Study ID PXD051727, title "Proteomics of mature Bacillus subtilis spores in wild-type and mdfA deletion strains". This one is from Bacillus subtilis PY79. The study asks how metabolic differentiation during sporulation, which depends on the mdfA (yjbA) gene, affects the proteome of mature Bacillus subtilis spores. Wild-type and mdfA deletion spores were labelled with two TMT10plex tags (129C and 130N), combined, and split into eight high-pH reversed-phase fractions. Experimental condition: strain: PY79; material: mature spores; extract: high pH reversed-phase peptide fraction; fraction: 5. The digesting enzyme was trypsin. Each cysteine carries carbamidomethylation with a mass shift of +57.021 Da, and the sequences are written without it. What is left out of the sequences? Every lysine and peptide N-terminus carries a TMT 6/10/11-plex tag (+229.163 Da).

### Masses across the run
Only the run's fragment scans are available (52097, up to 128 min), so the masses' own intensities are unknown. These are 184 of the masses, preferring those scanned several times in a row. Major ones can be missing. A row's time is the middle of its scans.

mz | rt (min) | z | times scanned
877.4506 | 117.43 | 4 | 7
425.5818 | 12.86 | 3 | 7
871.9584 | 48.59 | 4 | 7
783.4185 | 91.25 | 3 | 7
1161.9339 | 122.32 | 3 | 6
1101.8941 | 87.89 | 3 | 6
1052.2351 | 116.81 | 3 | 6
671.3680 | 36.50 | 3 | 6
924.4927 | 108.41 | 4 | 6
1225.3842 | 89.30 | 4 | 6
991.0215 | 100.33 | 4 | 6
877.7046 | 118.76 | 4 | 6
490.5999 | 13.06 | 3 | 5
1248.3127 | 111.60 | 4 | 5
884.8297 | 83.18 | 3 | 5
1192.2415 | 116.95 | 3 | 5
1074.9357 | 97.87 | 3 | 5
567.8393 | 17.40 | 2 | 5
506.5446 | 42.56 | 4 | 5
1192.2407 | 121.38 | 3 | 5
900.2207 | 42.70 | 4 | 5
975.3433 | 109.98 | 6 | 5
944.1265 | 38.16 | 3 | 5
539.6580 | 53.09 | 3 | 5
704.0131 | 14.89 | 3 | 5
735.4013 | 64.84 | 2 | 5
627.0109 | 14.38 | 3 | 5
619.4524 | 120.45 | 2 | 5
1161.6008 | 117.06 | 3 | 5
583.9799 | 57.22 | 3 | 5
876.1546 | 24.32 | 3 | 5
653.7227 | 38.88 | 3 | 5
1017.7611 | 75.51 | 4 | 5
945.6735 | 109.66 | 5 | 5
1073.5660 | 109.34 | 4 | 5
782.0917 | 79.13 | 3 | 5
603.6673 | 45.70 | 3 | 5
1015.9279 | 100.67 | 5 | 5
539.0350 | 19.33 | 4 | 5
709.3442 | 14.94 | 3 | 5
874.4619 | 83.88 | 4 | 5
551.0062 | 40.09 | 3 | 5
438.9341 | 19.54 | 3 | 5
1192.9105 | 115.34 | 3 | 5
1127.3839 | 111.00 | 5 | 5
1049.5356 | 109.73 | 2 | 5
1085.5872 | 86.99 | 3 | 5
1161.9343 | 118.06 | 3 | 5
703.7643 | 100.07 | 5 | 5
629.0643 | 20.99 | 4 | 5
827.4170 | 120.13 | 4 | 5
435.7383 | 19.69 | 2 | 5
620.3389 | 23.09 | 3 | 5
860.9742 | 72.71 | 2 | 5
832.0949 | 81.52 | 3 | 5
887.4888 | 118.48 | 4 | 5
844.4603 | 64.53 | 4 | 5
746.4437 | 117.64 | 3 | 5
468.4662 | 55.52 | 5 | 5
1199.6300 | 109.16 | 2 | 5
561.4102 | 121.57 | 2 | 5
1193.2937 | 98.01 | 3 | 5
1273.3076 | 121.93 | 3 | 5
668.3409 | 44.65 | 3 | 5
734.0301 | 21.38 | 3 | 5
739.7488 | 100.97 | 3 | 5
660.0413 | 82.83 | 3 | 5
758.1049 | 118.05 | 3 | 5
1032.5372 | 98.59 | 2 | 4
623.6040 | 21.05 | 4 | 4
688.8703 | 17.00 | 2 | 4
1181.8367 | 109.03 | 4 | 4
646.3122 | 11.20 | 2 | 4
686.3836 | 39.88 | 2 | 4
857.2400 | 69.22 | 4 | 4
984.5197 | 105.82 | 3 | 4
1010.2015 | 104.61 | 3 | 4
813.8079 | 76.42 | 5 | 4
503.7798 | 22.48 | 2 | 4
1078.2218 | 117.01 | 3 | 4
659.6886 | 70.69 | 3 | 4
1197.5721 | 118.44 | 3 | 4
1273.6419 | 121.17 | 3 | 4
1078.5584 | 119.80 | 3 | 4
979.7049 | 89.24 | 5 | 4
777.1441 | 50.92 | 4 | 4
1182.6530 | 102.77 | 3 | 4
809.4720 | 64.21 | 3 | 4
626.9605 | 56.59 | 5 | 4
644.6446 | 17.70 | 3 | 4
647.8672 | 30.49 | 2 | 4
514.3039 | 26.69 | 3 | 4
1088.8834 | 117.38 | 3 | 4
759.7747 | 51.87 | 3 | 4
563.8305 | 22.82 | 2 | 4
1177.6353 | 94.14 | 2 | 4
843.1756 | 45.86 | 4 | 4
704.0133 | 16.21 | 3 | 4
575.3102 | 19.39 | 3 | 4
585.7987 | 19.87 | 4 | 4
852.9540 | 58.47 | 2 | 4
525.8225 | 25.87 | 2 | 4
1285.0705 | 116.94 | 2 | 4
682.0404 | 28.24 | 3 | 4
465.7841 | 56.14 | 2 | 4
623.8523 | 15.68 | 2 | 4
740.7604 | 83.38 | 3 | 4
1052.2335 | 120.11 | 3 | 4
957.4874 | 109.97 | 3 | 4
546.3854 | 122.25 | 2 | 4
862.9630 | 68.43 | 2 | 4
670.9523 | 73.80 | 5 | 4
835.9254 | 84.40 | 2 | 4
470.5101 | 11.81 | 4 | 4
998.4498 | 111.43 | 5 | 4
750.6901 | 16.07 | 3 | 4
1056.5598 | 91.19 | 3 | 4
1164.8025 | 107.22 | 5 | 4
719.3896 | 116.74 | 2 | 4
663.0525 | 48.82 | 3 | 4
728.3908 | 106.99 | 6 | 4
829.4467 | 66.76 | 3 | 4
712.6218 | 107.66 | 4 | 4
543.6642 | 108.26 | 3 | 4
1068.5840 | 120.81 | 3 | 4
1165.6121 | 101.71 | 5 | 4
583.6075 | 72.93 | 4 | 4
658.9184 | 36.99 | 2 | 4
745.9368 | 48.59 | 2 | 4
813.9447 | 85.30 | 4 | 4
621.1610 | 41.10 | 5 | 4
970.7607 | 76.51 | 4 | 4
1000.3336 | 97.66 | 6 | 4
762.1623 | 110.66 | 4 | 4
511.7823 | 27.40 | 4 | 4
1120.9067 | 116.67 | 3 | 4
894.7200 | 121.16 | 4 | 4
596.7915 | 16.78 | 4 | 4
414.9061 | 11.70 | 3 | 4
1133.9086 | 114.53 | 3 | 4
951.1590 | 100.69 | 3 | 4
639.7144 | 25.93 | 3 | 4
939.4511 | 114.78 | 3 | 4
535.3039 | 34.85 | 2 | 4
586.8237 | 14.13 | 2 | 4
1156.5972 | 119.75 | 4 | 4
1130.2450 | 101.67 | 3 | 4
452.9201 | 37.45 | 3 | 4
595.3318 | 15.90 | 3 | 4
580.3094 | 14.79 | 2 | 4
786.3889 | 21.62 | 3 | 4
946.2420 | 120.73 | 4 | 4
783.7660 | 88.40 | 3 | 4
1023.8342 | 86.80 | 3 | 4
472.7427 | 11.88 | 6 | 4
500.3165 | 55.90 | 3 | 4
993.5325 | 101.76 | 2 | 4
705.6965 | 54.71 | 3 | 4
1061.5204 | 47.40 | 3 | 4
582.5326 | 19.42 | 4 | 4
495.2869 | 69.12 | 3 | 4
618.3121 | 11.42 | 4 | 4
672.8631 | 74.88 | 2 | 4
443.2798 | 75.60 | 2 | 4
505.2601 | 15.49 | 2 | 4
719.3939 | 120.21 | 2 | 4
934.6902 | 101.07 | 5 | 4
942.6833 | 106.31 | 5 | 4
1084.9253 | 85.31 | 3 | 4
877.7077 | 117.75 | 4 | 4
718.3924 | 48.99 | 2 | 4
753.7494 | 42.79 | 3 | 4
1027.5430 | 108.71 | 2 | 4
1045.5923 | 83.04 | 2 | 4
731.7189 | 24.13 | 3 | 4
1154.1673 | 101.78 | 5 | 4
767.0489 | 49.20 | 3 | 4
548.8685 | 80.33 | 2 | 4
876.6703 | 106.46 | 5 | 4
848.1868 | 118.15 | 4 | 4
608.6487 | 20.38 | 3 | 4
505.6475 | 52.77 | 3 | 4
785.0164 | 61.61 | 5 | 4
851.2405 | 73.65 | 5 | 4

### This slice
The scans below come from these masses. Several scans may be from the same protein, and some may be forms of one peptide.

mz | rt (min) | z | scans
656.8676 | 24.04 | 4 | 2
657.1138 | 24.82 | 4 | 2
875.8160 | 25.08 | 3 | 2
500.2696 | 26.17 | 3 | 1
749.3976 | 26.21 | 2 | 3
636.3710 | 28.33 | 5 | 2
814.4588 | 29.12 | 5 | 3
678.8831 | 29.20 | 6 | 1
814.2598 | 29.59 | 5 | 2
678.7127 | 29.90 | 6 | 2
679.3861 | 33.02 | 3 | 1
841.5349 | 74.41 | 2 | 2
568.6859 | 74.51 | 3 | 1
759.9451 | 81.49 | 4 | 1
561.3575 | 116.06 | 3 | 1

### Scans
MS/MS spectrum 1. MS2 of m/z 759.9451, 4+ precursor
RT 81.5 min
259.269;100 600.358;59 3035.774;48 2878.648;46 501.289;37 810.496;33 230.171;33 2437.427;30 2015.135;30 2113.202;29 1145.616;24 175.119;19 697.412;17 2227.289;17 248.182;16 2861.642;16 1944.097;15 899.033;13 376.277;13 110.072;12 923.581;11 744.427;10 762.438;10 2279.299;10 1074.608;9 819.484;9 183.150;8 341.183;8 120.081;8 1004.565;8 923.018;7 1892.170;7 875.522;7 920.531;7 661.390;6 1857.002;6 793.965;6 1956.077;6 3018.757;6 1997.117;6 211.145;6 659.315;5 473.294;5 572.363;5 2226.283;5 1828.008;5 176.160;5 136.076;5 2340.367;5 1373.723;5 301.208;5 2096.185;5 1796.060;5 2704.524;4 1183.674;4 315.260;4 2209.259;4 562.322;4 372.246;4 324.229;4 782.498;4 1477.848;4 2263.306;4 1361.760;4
Explained peaks: 175.119 y1, 659.315 y6, 1145.616 y8, 1373.723 y10, 923.018 y12^2, 1944.097 y13, 2015.135 y14, 2227.289 y16, 2340.367 y17, 2437.427 y18, 301.208 b1, 372.246 b2, 501.289 b3, 600.358 b4, 697.412 b5, 810.496 b6, 923.581 b7, 1892.170 b14, 1828.008 y12-NH3, 1997.117 y14-H2O, 2096.185 y15-H2O, 473.294 a3, 572.363 a4, 782.498 a6, 183.150 int PI-CO, 211.145 int PI, 324.229 int PII, 230.171 whole tag
Ranked matches:
* AAEVPIIVAVNKIDKESANPDR	99%
From: Translation initiation factor IF-2 (infB, P17889)

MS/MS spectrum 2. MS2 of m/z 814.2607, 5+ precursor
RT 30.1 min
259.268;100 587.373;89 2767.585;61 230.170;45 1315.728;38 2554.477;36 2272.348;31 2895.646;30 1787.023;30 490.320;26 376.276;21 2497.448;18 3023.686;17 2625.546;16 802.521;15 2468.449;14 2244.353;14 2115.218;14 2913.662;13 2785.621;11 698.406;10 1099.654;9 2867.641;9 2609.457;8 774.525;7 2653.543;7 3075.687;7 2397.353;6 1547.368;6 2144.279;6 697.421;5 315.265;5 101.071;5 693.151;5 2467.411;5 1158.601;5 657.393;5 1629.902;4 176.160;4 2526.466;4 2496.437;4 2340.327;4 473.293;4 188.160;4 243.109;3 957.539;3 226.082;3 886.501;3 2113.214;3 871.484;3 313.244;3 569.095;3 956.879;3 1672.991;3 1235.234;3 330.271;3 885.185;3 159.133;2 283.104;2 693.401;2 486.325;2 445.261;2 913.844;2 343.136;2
Explained peaks: 376.276 y1, 490.320 y2, 587.373 y3, 886.501 y6, 957.539 y7, 445.261 b2, 802.521 b3, 1099.654 b6, 1315.728 b8, 1672.991 b9, 1787.023 b10, 2144.279 b11, 2272.348 b12, 2497.448 b14, 2554.477 b15, 2653.543 b16, 885.185 b16^3, 2767.585 b17, 2895.646 b18, 3023.686 b19, 473.293 y2-NH3, 697.421 y4-H2O, 698.406 y4-NH3, 1547.368 b20-NH3^2, 774.525 a3, 2244.353 a12, 2625.546 a16, 2867.641 a18, 243.109 int NQ, 486.325 int QK, 101.071 Q immonium, 230.170 whole tag
Ranked matches:
* SQKPAETN(deam)KNKQPQGVNQQSAGNQPNK	90%
* SQKPAETNKN(deam)KQPQGVNQQSAGNQPNK	10%
The site of the modification is ambiguous.
From: Translation initiation factor IF-2 (infB, P17889)

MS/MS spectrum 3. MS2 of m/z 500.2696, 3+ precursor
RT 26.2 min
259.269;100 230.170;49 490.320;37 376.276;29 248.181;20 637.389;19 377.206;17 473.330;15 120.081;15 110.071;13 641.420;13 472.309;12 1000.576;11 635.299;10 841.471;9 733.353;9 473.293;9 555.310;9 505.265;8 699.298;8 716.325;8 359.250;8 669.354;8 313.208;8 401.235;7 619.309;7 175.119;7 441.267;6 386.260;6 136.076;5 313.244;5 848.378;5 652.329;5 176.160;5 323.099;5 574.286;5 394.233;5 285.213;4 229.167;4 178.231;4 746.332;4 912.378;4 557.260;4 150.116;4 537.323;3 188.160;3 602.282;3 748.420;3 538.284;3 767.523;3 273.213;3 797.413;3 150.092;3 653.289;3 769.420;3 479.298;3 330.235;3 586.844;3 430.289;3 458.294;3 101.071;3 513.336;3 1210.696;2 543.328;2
Explained peaks: 376.276 y1, 490.320 y2, 637.389 y3, 377.206 b1, 505.265 b2, 619.309 b3, 733.353 b4, 359.250 y1-NH3, 472.309 y2-H2O, 473.293 y2-NH3, 748.420 y4-NH3, 441.267 b2-CH4SO, 555.310 b3-CH4SO, 602.282 b3-NH3, 669.354 b4-CH4SO, 716.325 b4-NH3, 797.413 b5-CH4SO, 101.071 Q immonium, 120.081 F immonium, 230.170 whole tag
Ranked matches:
* M(ox)QNNQFNK selected as M+1	99%
From: a variant or close relative of Translation initiation factor IF-2 (infB, P17889)

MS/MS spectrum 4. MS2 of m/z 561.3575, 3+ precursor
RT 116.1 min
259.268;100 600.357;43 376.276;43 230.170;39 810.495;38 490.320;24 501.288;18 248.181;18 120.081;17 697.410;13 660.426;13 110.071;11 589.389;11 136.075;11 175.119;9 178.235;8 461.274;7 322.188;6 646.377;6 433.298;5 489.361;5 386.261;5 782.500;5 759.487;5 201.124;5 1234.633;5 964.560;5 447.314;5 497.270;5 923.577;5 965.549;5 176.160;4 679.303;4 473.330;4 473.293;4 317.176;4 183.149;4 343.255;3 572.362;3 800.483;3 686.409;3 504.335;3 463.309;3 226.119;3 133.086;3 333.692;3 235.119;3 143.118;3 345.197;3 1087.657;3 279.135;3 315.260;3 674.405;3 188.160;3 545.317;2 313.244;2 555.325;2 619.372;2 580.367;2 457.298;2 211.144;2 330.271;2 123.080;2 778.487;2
Against scan 1, the neutral mass is about 1354.70 Da lighter. Recurring here: that scan's b3, b4, b5, b6 and b7. Shifted by that mass: scan 1's y13 to 589.389 (y3 here), y14 to 660.426 (y4 here).
Explained peaks: 376.276 y1, 490.320 y2, 589.389 y3, 660.426 y4, 759.487 y5, 501.288 b3, 600.357 b4, 697.410 b5, 810.495 b6, 923.577 b7, 572.362 y3-NH3, 473.293 a3, 782.500 a6, 230.170 whole tag
Ranked matches:
* AAEVPIIVAVNK	99%
From: Translation initiation factor IF-2 (infB, P17889)

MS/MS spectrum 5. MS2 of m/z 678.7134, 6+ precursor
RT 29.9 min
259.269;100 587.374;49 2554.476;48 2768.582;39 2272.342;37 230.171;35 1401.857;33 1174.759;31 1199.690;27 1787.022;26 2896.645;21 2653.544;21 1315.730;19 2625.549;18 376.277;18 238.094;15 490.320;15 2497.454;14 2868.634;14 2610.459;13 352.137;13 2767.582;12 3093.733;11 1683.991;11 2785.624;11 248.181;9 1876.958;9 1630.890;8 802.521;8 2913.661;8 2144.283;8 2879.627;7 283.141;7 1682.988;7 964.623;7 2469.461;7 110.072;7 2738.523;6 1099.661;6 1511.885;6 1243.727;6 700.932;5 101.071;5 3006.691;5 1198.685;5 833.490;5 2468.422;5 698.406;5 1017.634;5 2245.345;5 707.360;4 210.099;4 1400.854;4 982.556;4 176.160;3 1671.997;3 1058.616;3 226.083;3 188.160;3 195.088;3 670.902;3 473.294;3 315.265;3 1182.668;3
Same neutral mass as scan 2, at another charge and at about the same time. A modification may sit on another residue here, which would move the fragments between the two sites. Shared peaks include scan 2's b12, b14, b15, b16, b17, y1, y2 and y3.
Explained peaks: 376.277 y1, 490.320 y2, 587.374 y3, 802.521 b3, 1099.661 b6, 1671.997 b9, 1787.022 b10, 2144.283 b11, 2272.342 b12, 2497.454 b14, 2554.476 b15, 2653.544 b16, 2767.582 b17, 473.294 y2-NH3, 698.406 y4-NH3, 3006.691 b19-NH3, 3093.733 b20-NH3, 2469.461 a14, 2625.549 a16, 283.141 int PQG, 101.071 Q immonium, 230.171 whole tag
Ranked matches:
* SQKPAETNKN(deam)KQPQGVNQQSAGNQPNK	50%
* SQKPAETN(deam)KNKQPQGVNQQSAGNQPNK	45%
The site of the modification is ambiguous.
From: Translation initiation factor IF-2 (infB, P17889)

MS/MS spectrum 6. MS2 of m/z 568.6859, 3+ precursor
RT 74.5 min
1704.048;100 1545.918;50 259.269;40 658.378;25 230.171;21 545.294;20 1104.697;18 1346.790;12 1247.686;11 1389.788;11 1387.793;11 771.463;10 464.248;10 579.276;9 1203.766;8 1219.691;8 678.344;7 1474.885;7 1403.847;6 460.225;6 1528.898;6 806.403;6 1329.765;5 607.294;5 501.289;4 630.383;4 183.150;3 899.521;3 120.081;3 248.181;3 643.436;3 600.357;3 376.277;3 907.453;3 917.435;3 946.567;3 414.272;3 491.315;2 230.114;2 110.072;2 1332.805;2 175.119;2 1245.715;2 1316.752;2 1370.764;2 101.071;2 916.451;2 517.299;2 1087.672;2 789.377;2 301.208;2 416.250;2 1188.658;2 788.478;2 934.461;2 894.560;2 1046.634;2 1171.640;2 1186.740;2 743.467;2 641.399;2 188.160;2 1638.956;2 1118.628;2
Explained peaks: none
Ranked matches: no peptide assigned

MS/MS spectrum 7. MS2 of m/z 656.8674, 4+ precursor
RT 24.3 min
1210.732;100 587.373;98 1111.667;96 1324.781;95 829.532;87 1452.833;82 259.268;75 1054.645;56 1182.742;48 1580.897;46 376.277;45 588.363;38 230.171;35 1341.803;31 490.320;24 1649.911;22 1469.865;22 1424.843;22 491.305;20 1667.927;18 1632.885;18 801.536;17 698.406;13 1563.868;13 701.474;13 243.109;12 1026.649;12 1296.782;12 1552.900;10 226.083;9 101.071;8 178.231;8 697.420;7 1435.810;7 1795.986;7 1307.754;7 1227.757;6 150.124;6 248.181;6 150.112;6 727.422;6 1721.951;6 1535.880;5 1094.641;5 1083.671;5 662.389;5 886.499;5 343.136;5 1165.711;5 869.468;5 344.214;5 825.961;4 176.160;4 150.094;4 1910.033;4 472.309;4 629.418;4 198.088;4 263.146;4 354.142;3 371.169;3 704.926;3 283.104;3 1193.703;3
Against scan 2, the neutral mass is about 1442.83 Da lighter. Recurring here: that scan's y1, y2, y3 and y6. Moved by the same mass: that scan's b12 to 829.532 (b3 here), b14 to 1054.645 (b5 here), b15 to 1111.667 (b6 here), b16 to 1210.732 (b7 here), b17 to 1324.781 (b8 here).
Explained peaks: 376.277 y1, 490.320 y2, 587.373 y3, 886.499 y6, 344.214 b1, 701.474 b2, 829.532 b3, 1054.645 b5, 1111.667 b6, 1210.732 b7, 1324.781 b8, 1452.833 b9, 1580.897 b10, 1667.927 b11, 1795.986 b13, 1910.033 b14, 472.309 y2-H2O, 697.420 y4-H2O, 698.406 y4-NH3, 869.468 y6-NH3, 1094.641 b6-NH3, 1193.703 b7-NH3, 1307.754 b8-NH3, 1435.810 b9-NH3, 1563.868 b10-NH3, 1649.911 b11-H2O, 825.961 b11-NH3^2, 1721.951 b12-NH3, 801.536 a3, 1026.649 a5, 1083.671 a6, 1182.742 a7, 1296.782 a8, 1424.843 a9, 1552.900 a10, 243.109 int NQ, 371.169 int NQQ, 101.071 Q immonium, 230.171 whole tag
Ranked matches:
* NKQPQGVNQQSAGNQPNK	99%
From: Translation initiation factor IF-2 (infB, P17889)

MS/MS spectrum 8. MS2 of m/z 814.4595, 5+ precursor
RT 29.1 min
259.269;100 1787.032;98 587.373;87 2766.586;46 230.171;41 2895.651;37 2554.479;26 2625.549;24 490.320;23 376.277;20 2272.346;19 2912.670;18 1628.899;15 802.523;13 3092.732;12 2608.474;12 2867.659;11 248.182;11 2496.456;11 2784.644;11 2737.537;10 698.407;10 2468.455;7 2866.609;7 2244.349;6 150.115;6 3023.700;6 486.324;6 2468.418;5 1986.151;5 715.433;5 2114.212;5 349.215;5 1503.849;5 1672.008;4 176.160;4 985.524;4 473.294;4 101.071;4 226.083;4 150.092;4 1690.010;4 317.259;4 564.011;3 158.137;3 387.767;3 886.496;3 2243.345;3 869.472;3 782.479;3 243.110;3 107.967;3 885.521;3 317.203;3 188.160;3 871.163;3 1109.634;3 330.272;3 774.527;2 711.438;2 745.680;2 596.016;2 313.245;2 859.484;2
Explained peaks: 376.277 y1, 490.320 y2, 587.373 y3, 715.433 y4, 886.496 y6, 317.203 b1, 802.523 b3, 1672.008 b9, 1787.032 b10, 2272.346 b12, 2554.479 b15, 2895.651 b18, 3023.700 b19, 473.294 y2-NH3, 698.407 y4-NH3, 869.472 y6-NH3, 1503.849 b19-NH3^2, 3092.732 b20-H2O, 774.527 a3, 2244.349 a12, 2867.659 a18, 243.110 int NQ, 486.324 int QK, 711.438 int KQPQ, 101.071 Q immonium, 230.171 whole tag
Ranked matches:
* SQKPAETNKN(deam)KQPQGVNQQSAGNQPNK selected as M+1	80%
* another sequence or form	20%
From: Translation initiation factor IF-2 (infB, P17889), if the peptide is right

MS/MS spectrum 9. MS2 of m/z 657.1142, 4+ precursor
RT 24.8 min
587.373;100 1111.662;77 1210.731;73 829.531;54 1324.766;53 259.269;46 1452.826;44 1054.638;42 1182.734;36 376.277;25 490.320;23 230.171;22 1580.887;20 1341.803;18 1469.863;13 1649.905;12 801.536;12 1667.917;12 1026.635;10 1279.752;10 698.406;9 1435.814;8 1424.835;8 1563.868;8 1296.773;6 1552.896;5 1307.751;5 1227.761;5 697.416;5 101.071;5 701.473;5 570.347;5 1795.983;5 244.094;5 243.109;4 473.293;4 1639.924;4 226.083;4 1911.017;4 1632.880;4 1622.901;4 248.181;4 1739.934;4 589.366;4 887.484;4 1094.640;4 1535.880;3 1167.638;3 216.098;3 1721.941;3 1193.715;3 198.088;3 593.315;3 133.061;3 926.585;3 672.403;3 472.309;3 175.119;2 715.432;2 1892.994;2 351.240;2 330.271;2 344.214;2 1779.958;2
Against scan 7, this peptide measures about 0.99 Da heavier. Shared peaks include scan 7's b8, b9, b10, b11, b13, y1, y2 and y3. Moved by the same mass: that scan's b14 to 1911.017, y6 to 887.484.
Explained peaks: 376.277 y1, 490.320 y2, 587.373 y3, 715.432 y4, 887.484 y6, 344.214 b1, 701.473 b2, 351.240 b2^2, 829.531 b3, 926.585 b4, 1054.638 b5, 1111.662 b6, 1210.731 b7, 1324.766 b8, 1452.826 b9, 1580.887 b10, 1667.917 b11, 1795.983 b13, 1911.017 b14, 472.309 y2-H2O, 473.293 y2-NH3, 570.347 y3-NH3, 697.416 y4-H2O, 698.406 y4-NH3, 1094.640 b6-NH3, 1193.715 b7-NH3, 1307.751 b8-NH3, 1435.814 b9-NH3, 1563.868 b10-NH3, 1649.905 b11-H2O, 1721.941 b12-NH3, 1892.994 b14-H2O, 801.536 a3, 1182.734 a7, 1296.773 a8, 1424.835 a9, 1552.896 a10, 1639.924 a11, 198.088 int QS-H2O, 216.098 int QS, 243.109 int NQ, 244.094 int N(deam)Q, 101.071 Q immonium, 230.171 whole tag
Ranked matches:
* NKQPQGVNQQSAGN(deam)QPNK	95%
From: Translation initiation factor IF-2 (infB, P17889)

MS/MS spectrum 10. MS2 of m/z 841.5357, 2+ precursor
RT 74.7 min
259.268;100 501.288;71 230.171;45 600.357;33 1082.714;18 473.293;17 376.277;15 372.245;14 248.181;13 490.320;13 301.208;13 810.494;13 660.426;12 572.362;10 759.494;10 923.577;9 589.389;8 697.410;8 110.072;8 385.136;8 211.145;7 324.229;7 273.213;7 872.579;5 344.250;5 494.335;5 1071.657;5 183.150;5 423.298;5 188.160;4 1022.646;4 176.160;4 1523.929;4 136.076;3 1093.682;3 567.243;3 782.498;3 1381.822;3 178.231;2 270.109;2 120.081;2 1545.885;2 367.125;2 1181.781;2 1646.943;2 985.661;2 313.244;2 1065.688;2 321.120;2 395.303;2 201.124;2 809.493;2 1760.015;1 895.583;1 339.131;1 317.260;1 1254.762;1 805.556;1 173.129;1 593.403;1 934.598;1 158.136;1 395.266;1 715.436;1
Same neutral mass as scan 4, at another charge, but 41 min earlier. Recurring here: scan 4's b5, b6, b7, y1, y2, y3, y4 and y5.
Explained peaks: 376.277 y1, 490.320 y2, 589.389 y3, 660.426 y4, 759.494 y5, 872.579 y6, 985.661 y7, 1082.714 y8, 1181.781 y9, 301.208 b1, 372.245 b2, 501.288 b3, 600.357 b4, 697.410 b5, 810.494 b6, 923.577 b7, 1022.646 b8, 1093.682 b9, 572.362 y3-NH3, 1065.688 y8-NH3, 273.213 a1, 344.250 a2, 473.293 a3, 782.498 a6, 895.583 a7, 183.150 int PI-CO, 211.145 int PI, 324.229 int PII, 423.298 int VPII, 494.335 int PIIVA, 593.403 int PIIVAV, 230.171 whole tag
Ranked matches:
* AAEVPIIVAVNK	99%
From: Translation initiation factor IF-2 (infB, P17889)

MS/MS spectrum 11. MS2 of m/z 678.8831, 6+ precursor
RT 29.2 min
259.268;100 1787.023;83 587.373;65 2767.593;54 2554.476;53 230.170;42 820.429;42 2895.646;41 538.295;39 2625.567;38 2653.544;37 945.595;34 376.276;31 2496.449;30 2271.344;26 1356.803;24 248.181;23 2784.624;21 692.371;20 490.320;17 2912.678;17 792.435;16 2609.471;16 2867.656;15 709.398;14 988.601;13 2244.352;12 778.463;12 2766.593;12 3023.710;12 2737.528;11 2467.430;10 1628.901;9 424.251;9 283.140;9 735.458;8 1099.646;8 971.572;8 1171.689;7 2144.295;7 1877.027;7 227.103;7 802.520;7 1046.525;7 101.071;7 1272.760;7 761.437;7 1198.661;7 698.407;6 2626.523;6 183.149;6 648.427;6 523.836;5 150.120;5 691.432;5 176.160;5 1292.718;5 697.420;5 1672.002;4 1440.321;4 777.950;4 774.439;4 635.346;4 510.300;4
Explained peaks: 376.276 y1, 490.320 y2, 587.373 y3, 802.520 b3, 1099.646 b6, 1672.002 b9, 1787.023 b10, 2144.295 b11, 2554.476 b15, 2653.544 b16, 2767.593 b17, 2895.646 b18, 3023.710 b19, 697.420 y4-H2O, 698.407 y4-NH3, 2625.567 a16, 2867.656 a18, 283.140 int PQG, 101.071 Q immonium, 230.170 whole tag
Ranked matches:
* SQKPAETNKN(deam)KQPQGVNQQSAGNQPNK selected as M+1	55%
* SQKPAETNKNKQPQGVNQQ(deam)SAGNQPNK selected as M+1	10%
* another sequence or form	35%
From: Translation initiation factor IF-2 (infB, P17889), if the peptide is right

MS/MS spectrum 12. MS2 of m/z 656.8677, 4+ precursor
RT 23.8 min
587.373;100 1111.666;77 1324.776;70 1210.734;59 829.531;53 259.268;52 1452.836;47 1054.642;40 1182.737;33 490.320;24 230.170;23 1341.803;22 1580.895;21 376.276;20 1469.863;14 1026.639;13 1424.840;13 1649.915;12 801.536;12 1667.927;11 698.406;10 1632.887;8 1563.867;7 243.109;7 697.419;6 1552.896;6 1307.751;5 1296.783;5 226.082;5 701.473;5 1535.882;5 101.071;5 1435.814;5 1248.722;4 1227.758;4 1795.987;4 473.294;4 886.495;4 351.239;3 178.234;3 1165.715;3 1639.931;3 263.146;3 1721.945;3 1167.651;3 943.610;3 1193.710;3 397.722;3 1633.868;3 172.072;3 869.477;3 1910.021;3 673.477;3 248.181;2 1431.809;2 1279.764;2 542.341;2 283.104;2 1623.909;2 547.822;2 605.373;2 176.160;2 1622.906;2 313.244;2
Same precursor as scan 7. Recurring here: scan 7's b10, b11, b13, b14, y1, y2, y3 and y6.
Explained peaks: 376.276 y1, 490.320 y2, 587.373 y3, 886.495 y6, 701.473 b2, 351.239 b2^2, 829.531 b3, 1054.642 b5, 1111.666 b6, 1210.734 b7, 1324.776 b8, 1452.836 b9, 1580.895 b10, 1667.927 b11, 1795.987 b13, 1910.021 b14, 473.294 y2-NH3, 697.419 y4-H2O, 698.406 y4-NH3, 869.477 y6-NH3, 547.822 b6-NH3^2, 1193.710 b7-NH3, 1307.751 b8-NH3, 1435.814 b9-NH3, 1563.867 b10-NH3, 1649.915 b11-H2O, 1721.945 b12-NH3, 673.477 a2, 801.536 a3, 1182.737 a7, 1296.783 a8, 1424.840 a9, 1552.896 a10, 1639.931 a11, 172.072 int GN, 243.109 int NQ, 101.071 Q immonium, 230.170 whole tag
Ranked matches:
* NKQPQGVNQQSAGNQPNK	99%
From: Translation initiation factor IF-2 (infB, P17889)

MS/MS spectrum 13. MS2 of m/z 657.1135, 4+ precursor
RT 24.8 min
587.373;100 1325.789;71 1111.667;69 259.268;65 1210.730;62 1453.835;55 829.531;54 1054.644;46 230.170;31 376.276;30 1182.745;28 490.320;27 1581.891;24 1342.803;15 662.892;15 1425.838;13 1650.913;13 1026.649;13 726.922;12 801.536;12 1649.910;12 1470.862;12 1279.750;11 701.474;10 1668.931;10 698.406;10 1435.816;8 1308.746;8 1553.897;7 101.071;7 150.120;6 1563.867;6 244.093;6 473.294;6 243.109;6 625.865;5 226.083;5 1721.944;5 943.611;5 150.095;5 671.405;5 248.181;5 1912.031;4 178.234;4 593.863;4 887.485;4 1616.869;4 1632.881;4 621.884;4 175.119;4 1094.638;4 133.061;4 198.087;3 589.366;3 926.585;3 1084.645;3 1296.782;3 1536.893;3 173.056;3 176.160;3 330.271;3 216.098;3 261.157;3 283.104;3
The same precursor as scan 9 and at about the same time. Shared peaks include scan 9's b4, b5, b6, b7, y1, y2, y3 and y6.
Explained peaks: 376.276 y1, 490.320 y2, 587.373 y3, 887.485 y6, 701.474 b2, 829.531 b3, 926.585 b4, 1054.644 b5, 1111.667 b6, 1210.730 b7, 662.892 b8^2, 726.922 b9^2, 473.294 y2-NH3, 698.406 y4-NH3, 1094.638 b6-NH3, 1435.816 b9-NH3, 1563.867 b10-NH3, 1649.910 b11-H2O, 1650.913 b11-NH3, 1721.944 b12-NH3, 801.536 a3, 1026.649 a5, 1182.745 a7, 173.056 int GN(deam), 198.087 int QS-H2O, 216.098 int QS, 243.109 int NQ, 244.093 int N(deam)Q, 101.071 Q immonium, 230.170 whole tag
Ranked matches:
* NKQPQGVNQQSAGN(deam)QPNK	80%
* NKQPQGVNQQSAGNQ(deam)PNK	10%
* NKQPQGVNQQ(deam)SAGNQPNK	5%
The site of the modification is ambiguous.
From: Translation initiation factor IF-2 (infB, P17889)

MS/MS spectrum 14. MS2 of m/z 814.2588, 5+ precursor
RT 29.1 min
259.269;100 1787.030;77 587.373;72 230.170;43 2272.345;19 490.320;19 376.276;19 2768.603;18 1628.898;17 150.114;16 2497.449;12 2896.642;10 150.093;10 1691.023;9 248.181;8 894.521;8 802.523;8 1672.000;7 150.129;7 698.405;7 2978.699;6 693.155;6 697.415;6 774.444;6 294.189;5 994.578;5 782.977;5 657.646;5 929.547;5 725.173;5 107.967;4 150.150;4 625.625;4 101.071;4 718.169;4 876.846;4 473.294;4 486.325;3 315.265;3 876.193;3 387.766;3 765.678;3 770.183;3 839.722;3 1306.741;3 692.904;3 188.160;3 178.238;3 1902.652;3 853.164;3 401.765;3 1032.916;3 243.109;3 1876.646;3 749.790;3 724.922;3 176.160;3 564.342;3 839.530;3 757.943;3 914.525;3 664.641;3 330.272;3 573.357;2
Explained peaks: 376.276 y1, 490.320 y2, 587.373 y3, 294.189 y3^2, 802.523 b3, 401.765 b3^2, 1672.000 b9, 1787.030 b10, 2272.345 b12, 2497.449 b14, 473.294 y2-NH3, 698.405 y4-NH3, 243.109 int AGN, 573.357 int TNK, 101.071 Q immonium, 230.170 whole tag
Ranked matches:
* SQKPAETNKN(deam)KQPQGVNQQSAGNQPNK	45%
* SQKPAETNKNKQ(deam)PQGVNQQSAGNQPNK	15%
* SQKPAETN(deam)KNKQPQGVNQQSAGNQPNK	10%
* another sequence or form	30%
The site of the modification is ambiguous.
From: Translation initiation factor IF-2 (infB, P17889), if the peptide is right

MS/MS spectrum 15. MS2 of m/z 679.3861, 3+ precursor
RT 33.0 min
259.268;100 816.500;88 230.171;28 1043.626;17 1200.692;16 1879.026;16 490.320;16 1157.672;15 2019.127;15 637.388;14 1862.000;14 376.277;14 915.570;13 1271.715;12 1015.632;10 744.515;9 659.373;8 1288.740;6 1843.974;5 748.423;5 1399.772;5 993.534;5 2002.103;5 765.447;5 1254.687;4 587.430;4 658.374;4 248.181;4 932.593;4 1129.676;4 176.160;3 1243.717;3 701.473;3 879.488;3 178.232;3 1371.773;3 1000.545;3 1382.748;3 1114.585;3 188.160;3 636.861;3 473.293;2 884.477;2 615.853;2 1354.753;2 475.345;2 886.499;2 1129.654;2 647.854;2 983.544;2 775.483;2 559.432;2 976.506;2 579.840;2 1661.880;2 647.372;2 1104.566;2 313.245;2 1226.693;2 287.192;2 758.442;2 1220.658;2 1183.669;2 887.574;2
Explained peaks: 376.277 y1, 490.320 y2, 637.388 y3, 765.447 y4, 879.488 y5, 993.534 y6, 1220.658 y8, 587.430 b1, 701.473 b2, 816.500 b3, 915.570 b4, 1043.626 b5, 1157.672 b6, 1271.715 b7, 1399.772 b8, 473.293 y2-NH3, 748.423 y4-NH3, 976.506 y6-NH3, 1104.566 y7-NH3, 1254.687 b7-NH3, 1382.748 b8-NH3, 559.432 a1, 887.574 a4, 1015.632 a5, 1129.676 a6, 1243.717 a7, 1371.773 a8, 230.171 whole tag
Ranked matches:
* KNDVQNNQFNK	99%
From: Translation initiation factor IF-2 (infB, P17889)

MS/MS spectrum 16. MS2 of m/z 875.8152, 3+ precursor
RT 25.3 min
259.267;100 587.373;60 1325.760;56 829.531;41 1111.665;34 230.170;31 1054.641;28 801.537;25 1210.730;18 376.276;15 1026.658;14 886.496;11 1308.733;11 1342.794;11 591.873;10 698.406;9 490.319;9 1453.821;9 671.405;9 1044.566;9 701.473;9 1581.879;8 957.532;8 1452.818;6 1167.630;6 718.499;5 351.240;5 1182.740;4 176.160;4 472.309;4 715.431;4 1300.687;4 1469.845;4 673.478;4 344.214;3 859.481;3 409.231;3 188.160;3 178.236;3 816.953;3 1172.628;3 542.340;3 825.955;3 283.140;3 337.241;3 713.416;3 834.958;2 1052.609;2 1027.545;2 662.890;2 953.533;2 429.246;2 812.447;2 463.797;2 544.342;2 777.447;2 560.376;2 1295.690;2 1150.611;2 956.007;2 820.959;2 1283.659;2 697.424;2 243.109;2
The same neutral mass as scan 9, at another charge and at about the same time. A modification may sit on another residue here, which would move the fragments between the two sites. The peaks in common include scan 9's b3, b5, b6, b7, y1, y2, y3 and y4.
Explained peaks: 376.276 y1, 490.319 y2, 587.373 y3, 715.431 y4, 886.496 y6, 957.532 y7, 1044.566 y8, 1172.628 y9, 1300.687 y10, 344.214 b1, 701.473 b2, 351.240 b2^2, 829.531 b3, 463.797 b4^2, 1054.641 b5, 1111.665 b6, 1210.730 b7, 1325.760 b8, 1453.821 b9, 1581.879 b10, 834.958 b11^2, 956.007 b14^2, 472.309 y2-H2O, 697.424 y4-H2O, 698.406 y4-NH3, 812.447 y5-NH3, 1027.545 y8-NH3, 1283.659 y10-NH3, 1308.733 b8-NH3, 825.955 b11-H2O^2, 673.478 a2, 801.537 a3, 1182.740 a7, 243.109 int NQ, 283.140 int PQG, 230.170 whole tag
Ranked matches:
* NKQPQGVN(deam)QQSAGNQPNK	98%
From: Translation initiation factor IF-2 (infB, P17889)

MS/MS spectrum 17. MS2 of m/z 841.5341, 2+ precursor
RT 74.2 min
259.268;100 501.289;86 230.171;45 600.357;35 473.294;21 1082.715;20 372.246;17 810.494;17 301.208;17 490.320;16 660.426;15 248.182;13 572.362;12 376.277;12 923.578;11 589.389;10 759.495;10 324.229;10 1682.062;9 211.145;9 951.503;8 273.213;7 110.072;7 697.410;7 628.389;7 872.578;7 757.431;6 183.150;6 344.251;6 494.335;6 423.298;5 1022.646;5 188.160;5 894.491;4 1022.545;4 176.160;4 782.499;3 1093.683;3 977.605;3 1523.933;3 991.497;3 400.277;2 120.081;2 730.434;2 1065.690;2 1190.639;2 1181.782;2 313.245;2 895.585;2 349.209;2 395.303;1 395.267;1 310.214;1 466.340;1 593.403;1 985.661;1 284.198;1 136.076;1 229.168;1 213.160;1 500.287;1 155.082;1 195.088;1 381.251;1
The same neutral mass as scan 4, at another charge, but 42 min earlier. Recurring here: scan 4's b5, b6, b7, y1, y2, y3, y4 and y5.
Explained peaks: 376.277 y1, 490.320 y2, 589.389 y3, 660.426 y4, 759.495 y5, 872.578 y6, 985.661 y7, 1082.715 y8, 1181.782 y9, 301.208 b1, 372.246 b2, 501.289 b3, 600.357 b4, 697.410 b5, 810.494 b6, 923.578 b7, 1022.646 b8, 1093.683 b9, 572.362 y3-NH3, 1065.690 y8-NH3, 273.213 a1, 344.251 a2, 473.294 a3, 782.499 a6, 895.585 a7, 1682.062 precursor, 183.150 int PI-CO, 211.145 int PI, 213.160 int IV, 284.198 int IVA, 310.214 int VPI, 324.229 int PII, 423.298 int VPII, 494.335 int PIIVA, 593.403 int PIIVAV, 230.171 whole tag
Ranked matches:
* AAEVPIIVAVNK	99%
From: Translation initiation factor IF-2 (infB, P17889)

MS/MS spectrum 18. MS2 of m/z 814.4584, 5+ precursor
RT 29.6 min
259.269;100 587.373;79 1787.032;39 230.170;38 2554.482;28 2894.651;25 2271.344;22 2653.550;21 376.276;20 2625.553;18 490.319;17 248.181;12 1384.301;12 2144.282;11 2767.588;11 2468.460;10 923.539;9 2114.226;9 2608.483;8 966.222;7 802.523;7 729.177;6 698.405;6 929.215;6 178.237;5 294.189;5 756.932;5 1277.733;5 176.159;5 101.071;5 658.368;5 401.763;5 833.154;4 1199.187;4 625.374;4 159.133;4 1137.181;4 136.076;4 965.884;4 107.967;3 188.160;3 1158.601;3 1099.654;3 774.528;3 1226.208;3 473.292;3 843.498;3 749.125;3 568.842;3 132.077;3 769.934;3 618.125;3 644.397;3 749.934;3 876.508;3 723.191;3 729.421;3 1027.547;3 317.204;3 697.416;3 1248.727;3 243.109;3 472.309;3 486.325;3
Explained peaks: 376.276 y1, 490.319 y2, 587.373 y3, 294.189 y3^2, 317.204 b1, 802.523 b3, 401.763 b3^2, 1099.654 b6, 658.368 b8^2, 1787.032 b10, 2144.282 b11, 833.154 b14^3, 2554.482 b15, 1277.733 b15^2, 2653.550 b16, 2767.588 b17, 1384.301 b17^2, 965.884 b18^3, 472.309 y2-H2O, 473.292 y2-NH3, 697.416 y4-H2O, 698.405 y4-NH3, 1027.547 y8-NH3, 774.528 a3, 2625.553 a16, 243.109 int NQ, 486.325 int QK, 101.071 Q immonium, 230.170 whole tag, 966.222 b18^3 13C
Ranked matches:
* SQKPAETN(deam)KNKQPQGVNQQSAGNQPNK selected as M+1	70%
* SQKPAETN(deam)KNKQPQGVNQQSAGN(deam)QPNK	10%
* another sequence or form	20%
From: Translation initiation factor IF-2 (infB, P17889)

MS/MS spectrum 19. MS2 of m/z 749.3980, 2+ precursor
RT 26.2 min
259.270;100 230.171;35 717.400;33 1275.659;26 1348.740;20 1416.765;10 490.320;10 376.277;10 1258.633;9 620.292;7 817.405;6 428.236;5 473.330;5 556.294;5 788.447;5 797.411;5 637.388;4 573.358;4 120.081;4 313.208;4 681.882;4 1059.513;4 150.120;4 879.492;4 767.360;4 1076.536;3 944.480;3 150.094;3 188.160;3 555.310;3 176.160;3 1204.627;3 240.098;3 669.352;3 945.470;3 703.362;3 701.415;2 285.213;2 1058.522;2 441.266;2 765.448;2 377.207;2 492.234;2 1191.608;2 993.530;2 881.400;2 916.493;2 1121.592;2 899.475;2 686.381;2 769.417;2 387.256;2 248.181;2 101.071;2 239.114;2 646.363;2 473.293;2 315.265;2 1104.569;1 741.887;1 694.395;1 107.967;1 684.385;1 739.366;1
Explained peaks: 376.277 y1, 490.320 y2, 637.388 y3, 765.448 y4, 879.492 y5, 993.530 y6, 1121.592 y7, 377.207 b1, 473.293 y2-NH3, 1104.569 y7-NH3, 441.266 b2-CH4SO, 555.310 b3-CH4SO, 669.352 b4-CH4SO, 797.411 b5-CH4SO, 944.480 b6-CH4SO, 1058.522 b7-CH4SO, 717.400 precursor-CH4SO^2, 101.071 Q immonium, 120.081 F immonium, 230.171 whole tag
Ranked matches:
* M(ox)QNNQFNK	90%
From: a variant or close relative of Translation initiation factor IF-2 (infB, P17889)

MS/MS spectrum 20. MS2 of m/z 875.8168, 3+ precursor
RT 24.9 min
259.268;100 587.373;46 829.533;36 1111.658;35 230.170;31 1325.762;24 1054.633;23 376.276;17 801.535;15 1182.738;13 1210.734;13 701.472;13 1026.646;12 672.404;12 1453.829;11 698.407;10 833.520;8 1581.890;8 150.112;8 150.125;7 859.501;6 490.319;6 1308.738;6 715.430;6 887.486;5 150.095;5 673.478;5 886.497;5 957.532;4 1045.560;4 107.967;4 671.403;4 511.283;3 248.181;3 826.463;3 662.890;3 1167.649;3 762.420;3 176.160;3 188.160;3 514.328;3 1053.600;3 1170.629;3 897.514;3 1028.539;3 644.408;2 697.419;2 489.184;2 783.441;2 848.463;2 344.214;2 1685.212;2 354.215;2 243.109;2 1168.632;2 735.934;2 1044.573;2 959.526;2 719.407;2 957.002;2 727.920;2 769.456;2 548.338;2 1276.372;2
The same neutral mass as scan 9, at another charge and at about the same time. A modification may sit on another residue here, which would move the fragments between the two sites. Recurring here: scan 9's b3, b5, b6, b7, y1, y2, y3 and y4.
Explained peaks: 376.276 y1, 490.319 y2, 587.373 y3, 715.430 y4, 886.497 y6, 957.532 y7, 1044.573 y8, 344.214 b1, 701.472 b2, 829.533 b3, 1054.633 b5, 1111.658 b6, 1210.734 b7, 1325.762 b8, 1453.829 b9, 1581.890 b10, 697.419 y4-H2O, 698.407 y4-NH3, 1308.738 b8-NH3, 673.478 a2, 801.535 a3, 1026.646 a5, 1182.738 a7, 243.109 int NQ, 230.170 whole tag
Ranked matches:
* NKQPQGVN(deam)QQSAGNQPNK	95%
From: Translation initiation factor IF-2 (infB, P17889)

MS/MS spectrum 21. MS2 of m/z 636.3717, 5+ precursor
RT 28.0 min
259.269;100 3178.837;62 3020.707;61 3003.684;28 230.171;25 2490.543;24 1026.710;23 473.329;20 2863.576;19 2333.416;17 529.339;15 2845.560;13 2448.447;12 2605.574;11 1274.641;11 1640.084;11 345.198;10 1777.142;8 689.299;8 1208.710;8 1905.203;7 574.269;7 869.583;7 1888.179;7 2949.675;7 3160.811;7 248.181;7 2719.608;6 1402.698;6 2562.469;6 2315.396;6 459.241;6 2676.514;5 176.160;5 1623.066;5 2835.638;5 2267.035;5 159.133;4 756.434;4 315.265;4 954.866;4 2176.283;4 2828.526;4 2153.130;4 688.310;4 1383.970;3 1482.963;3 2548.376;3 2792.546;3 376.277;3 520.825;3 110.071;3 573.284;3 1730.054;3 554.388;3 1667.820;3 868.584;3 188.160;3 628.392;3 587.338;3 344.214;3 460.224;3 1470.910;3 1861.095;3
Explained peaks: 376.277 y1, 473.329 y2, 1026.710 y5, 1383.970 y6, 1640.084 y8, 1777.142 y9, 1905.203 y10, 2490.543 y13, 2719.608 y15, 344.214 b1, 459.241 b2, 574.269 b3, 688.310 b4, 1623.066 y8-NH3, 1888.179 y10-NH3, 554.388 int KPV, 110.071 H immonium, 230.171 whole tag
Ranked matches:
* NN(deam)N(deam)NNKNQHQQKPVKPK	20%
* N(deam)NN(deam)NNKNQHQQKPVKPK	20%
* NN(deam)NN(deam)NKNQHQQKPVKPK	20%
* N(deam)NNN(deam)NKNQHQQKPVKPK	15%
* another sequence or form	25%
The site of the modification is ambiguous.
From: Translation initiation factor IF-2 (infB, P17889), if the peptide is right

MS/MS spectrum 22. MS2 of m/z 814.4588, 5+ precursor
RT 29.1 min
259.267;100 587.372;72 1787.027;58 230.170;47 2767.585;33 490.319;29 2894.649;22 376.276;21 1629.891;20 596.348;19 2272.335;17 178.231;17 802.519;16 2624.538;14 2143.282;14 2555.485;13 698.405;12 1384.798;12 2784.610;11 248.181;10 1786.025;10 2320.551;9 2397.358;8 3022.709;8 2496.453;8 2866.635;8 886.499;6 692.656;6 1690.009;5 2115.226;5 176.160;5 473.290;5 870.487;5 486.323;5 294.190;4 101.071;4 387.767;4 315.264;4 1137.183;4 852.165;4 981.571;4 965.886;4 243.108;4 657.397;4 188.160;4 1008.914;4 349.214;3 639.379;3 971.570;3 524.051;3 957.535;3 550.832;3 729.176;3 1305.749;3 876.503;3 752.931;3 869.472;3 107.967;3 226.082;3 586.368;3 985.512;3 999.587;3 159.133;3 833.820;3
Explained peaks: 376.276 y1, 490.319 y2, 587.372 y3, 294.190 y3^2, 886.499 y6, 957.535 y7, 802.519 b3, 1787.027 b10, 596.348 b10^3, 2272.335 b12, 852.165 b15^3, 2767.585 b17, 965.886 b18^3, 473.290 y2-NH3, 698.405 y4-NH3, 869.472 y6-NH3, 243.108 int NQ, 486.323 int QK, 870.487 int PAETNK, 101.071 Q immonium, 230.170 whole tag
Ranked matches:
* SQKPAETNKN(deam)KQPQGVNQQSAGNQPNK selected as M+1	25%
* SQKPAETNKNKQPQGVN(deam)QQSAGNQPNK selected as M+1	25%
* SQKPAETN(deam)KNKQPQGVNQQSAGNQPNK selected as M+1	20%
* SQKPAETNKNKQ(deam)PQGVNQQSAGNQPNK selected as M+1	10%
* another sequence or form	20%
From: Translation initiation factor IF-2 (infB, P17889), if the peptide is right

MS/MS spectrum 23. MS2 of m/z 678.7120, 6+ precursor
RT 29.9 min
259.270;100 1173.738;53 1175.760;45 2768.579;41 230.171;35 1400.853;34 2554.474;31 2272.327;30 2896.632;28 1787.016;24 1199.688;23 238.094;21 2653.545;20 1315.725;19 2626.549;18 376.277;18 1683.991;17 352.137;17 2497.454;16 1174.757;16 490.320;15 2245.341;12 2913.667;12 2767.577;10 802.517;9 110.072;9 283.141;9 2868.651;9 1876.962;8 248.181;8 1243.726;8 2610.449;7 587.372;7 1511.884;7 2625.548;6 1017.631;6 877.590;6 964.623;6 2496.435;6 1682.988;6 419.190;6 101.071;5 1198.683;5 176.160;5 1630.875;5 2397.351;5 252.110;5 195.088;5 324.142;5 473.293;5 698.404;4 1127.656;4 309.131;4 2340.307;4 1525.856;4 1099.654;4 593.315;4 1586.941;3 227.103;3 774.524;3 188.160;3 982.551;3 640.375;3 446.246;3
Same neutral mass as scan 2, at another charge and at about the same time. Shared peaks include that scan's b12, b14, b15, b16, b17, y1, y2 and y3.
Explained peaks: 376.277 y1, 490.320 y2, 587.372 y3, 802.517 b3, 1099.654 b6, 1315.725 b8, 1787.016 b10, 2272.327 b12, 2497.454 b14, 2554.474 b15, 2653.545 b16, 2767.577 b17, 473.293 y2-NH3, 698.404 y4-NH3, 1127.656 b12-H2O^2, 774.524 a3, 2625.548 a16, 283.141 int PQG, 101.071 Q immonium, 230.171 whole tag, 2626.549 a16 13C
Ranked matches:
* SQKPAETN(deam)KNKQPQGVNQQSAGNQPNK	75%
* SQKPAETNKN(deam)KQPQGVNQQSAGNQPNK	10%
* another sequence or form	15%
The site of the modification is ambiguous.
From: Translation initiation factor IF-2 (infB, P17889)

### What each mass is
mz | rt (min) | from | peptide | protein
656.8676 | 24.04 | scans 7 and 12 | NKQPQGVNQQSAGNQPNK | infB
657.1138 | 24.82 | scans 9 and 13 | NKQPQGVNQQSAGN(deam)QPNK | infB
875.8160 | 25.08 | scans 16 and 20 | NKQPQGVN(deam)QQSAGNQPNK | infB
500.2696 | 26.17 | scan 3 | M(ox)QNNQFNK selected as M+1 | a variant or close relative of infB
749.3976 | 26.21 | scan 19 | M(ox)QNNQFNK | a variant or close relative of infB
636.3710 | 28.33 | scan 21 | NN(deam)N(deam)NNKNQHQQKPVKPK (only a guess) | infB, if the peptide is right
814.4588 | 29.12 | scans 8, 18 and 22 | SQKPAETNKN(deam)KQPQGVNQQSAGNQPNK selected as M+1 (uncertain) | infB, if the peptide is right
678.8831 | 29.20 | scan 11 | SQKPAETNKN(deam)KQPQGVNQQSAGNQPNK selected as M+1 (uncertain) | infB, if the peptide is right
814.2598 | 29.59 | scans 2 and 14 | SQKPAETN(deam)KNKQPQGVNQQSAGNQPNK (site uncertain) | infB
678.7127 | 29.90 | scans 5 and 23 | SQKPAETN(deam)KNKQPQGVNQQSAGNQPNK (site uncertain) | infB
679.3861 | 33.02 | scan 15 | KNDVQNNQFNK | infB
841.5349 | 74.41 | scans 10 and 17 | AAEVPIIVAVNK | infB
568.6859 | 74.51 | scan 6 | unknown | -
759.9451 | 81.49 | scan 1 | AAEVPIIVAVNKIDKESANPDR | infB
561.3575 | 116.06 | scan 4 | AAEVPIIVAVNK | infB

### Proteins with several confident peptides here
- Scans 1, 2, 3, 4, 5, 7, 9, 10, 12, 13, 15, 16, 17, 18, 19, 20 and 23: 6 peptides of Translation initiation factor IF-2 (infB, P17889) or of its close relatives. Scans 8, 11, 14, 21 and 22 may belong here too.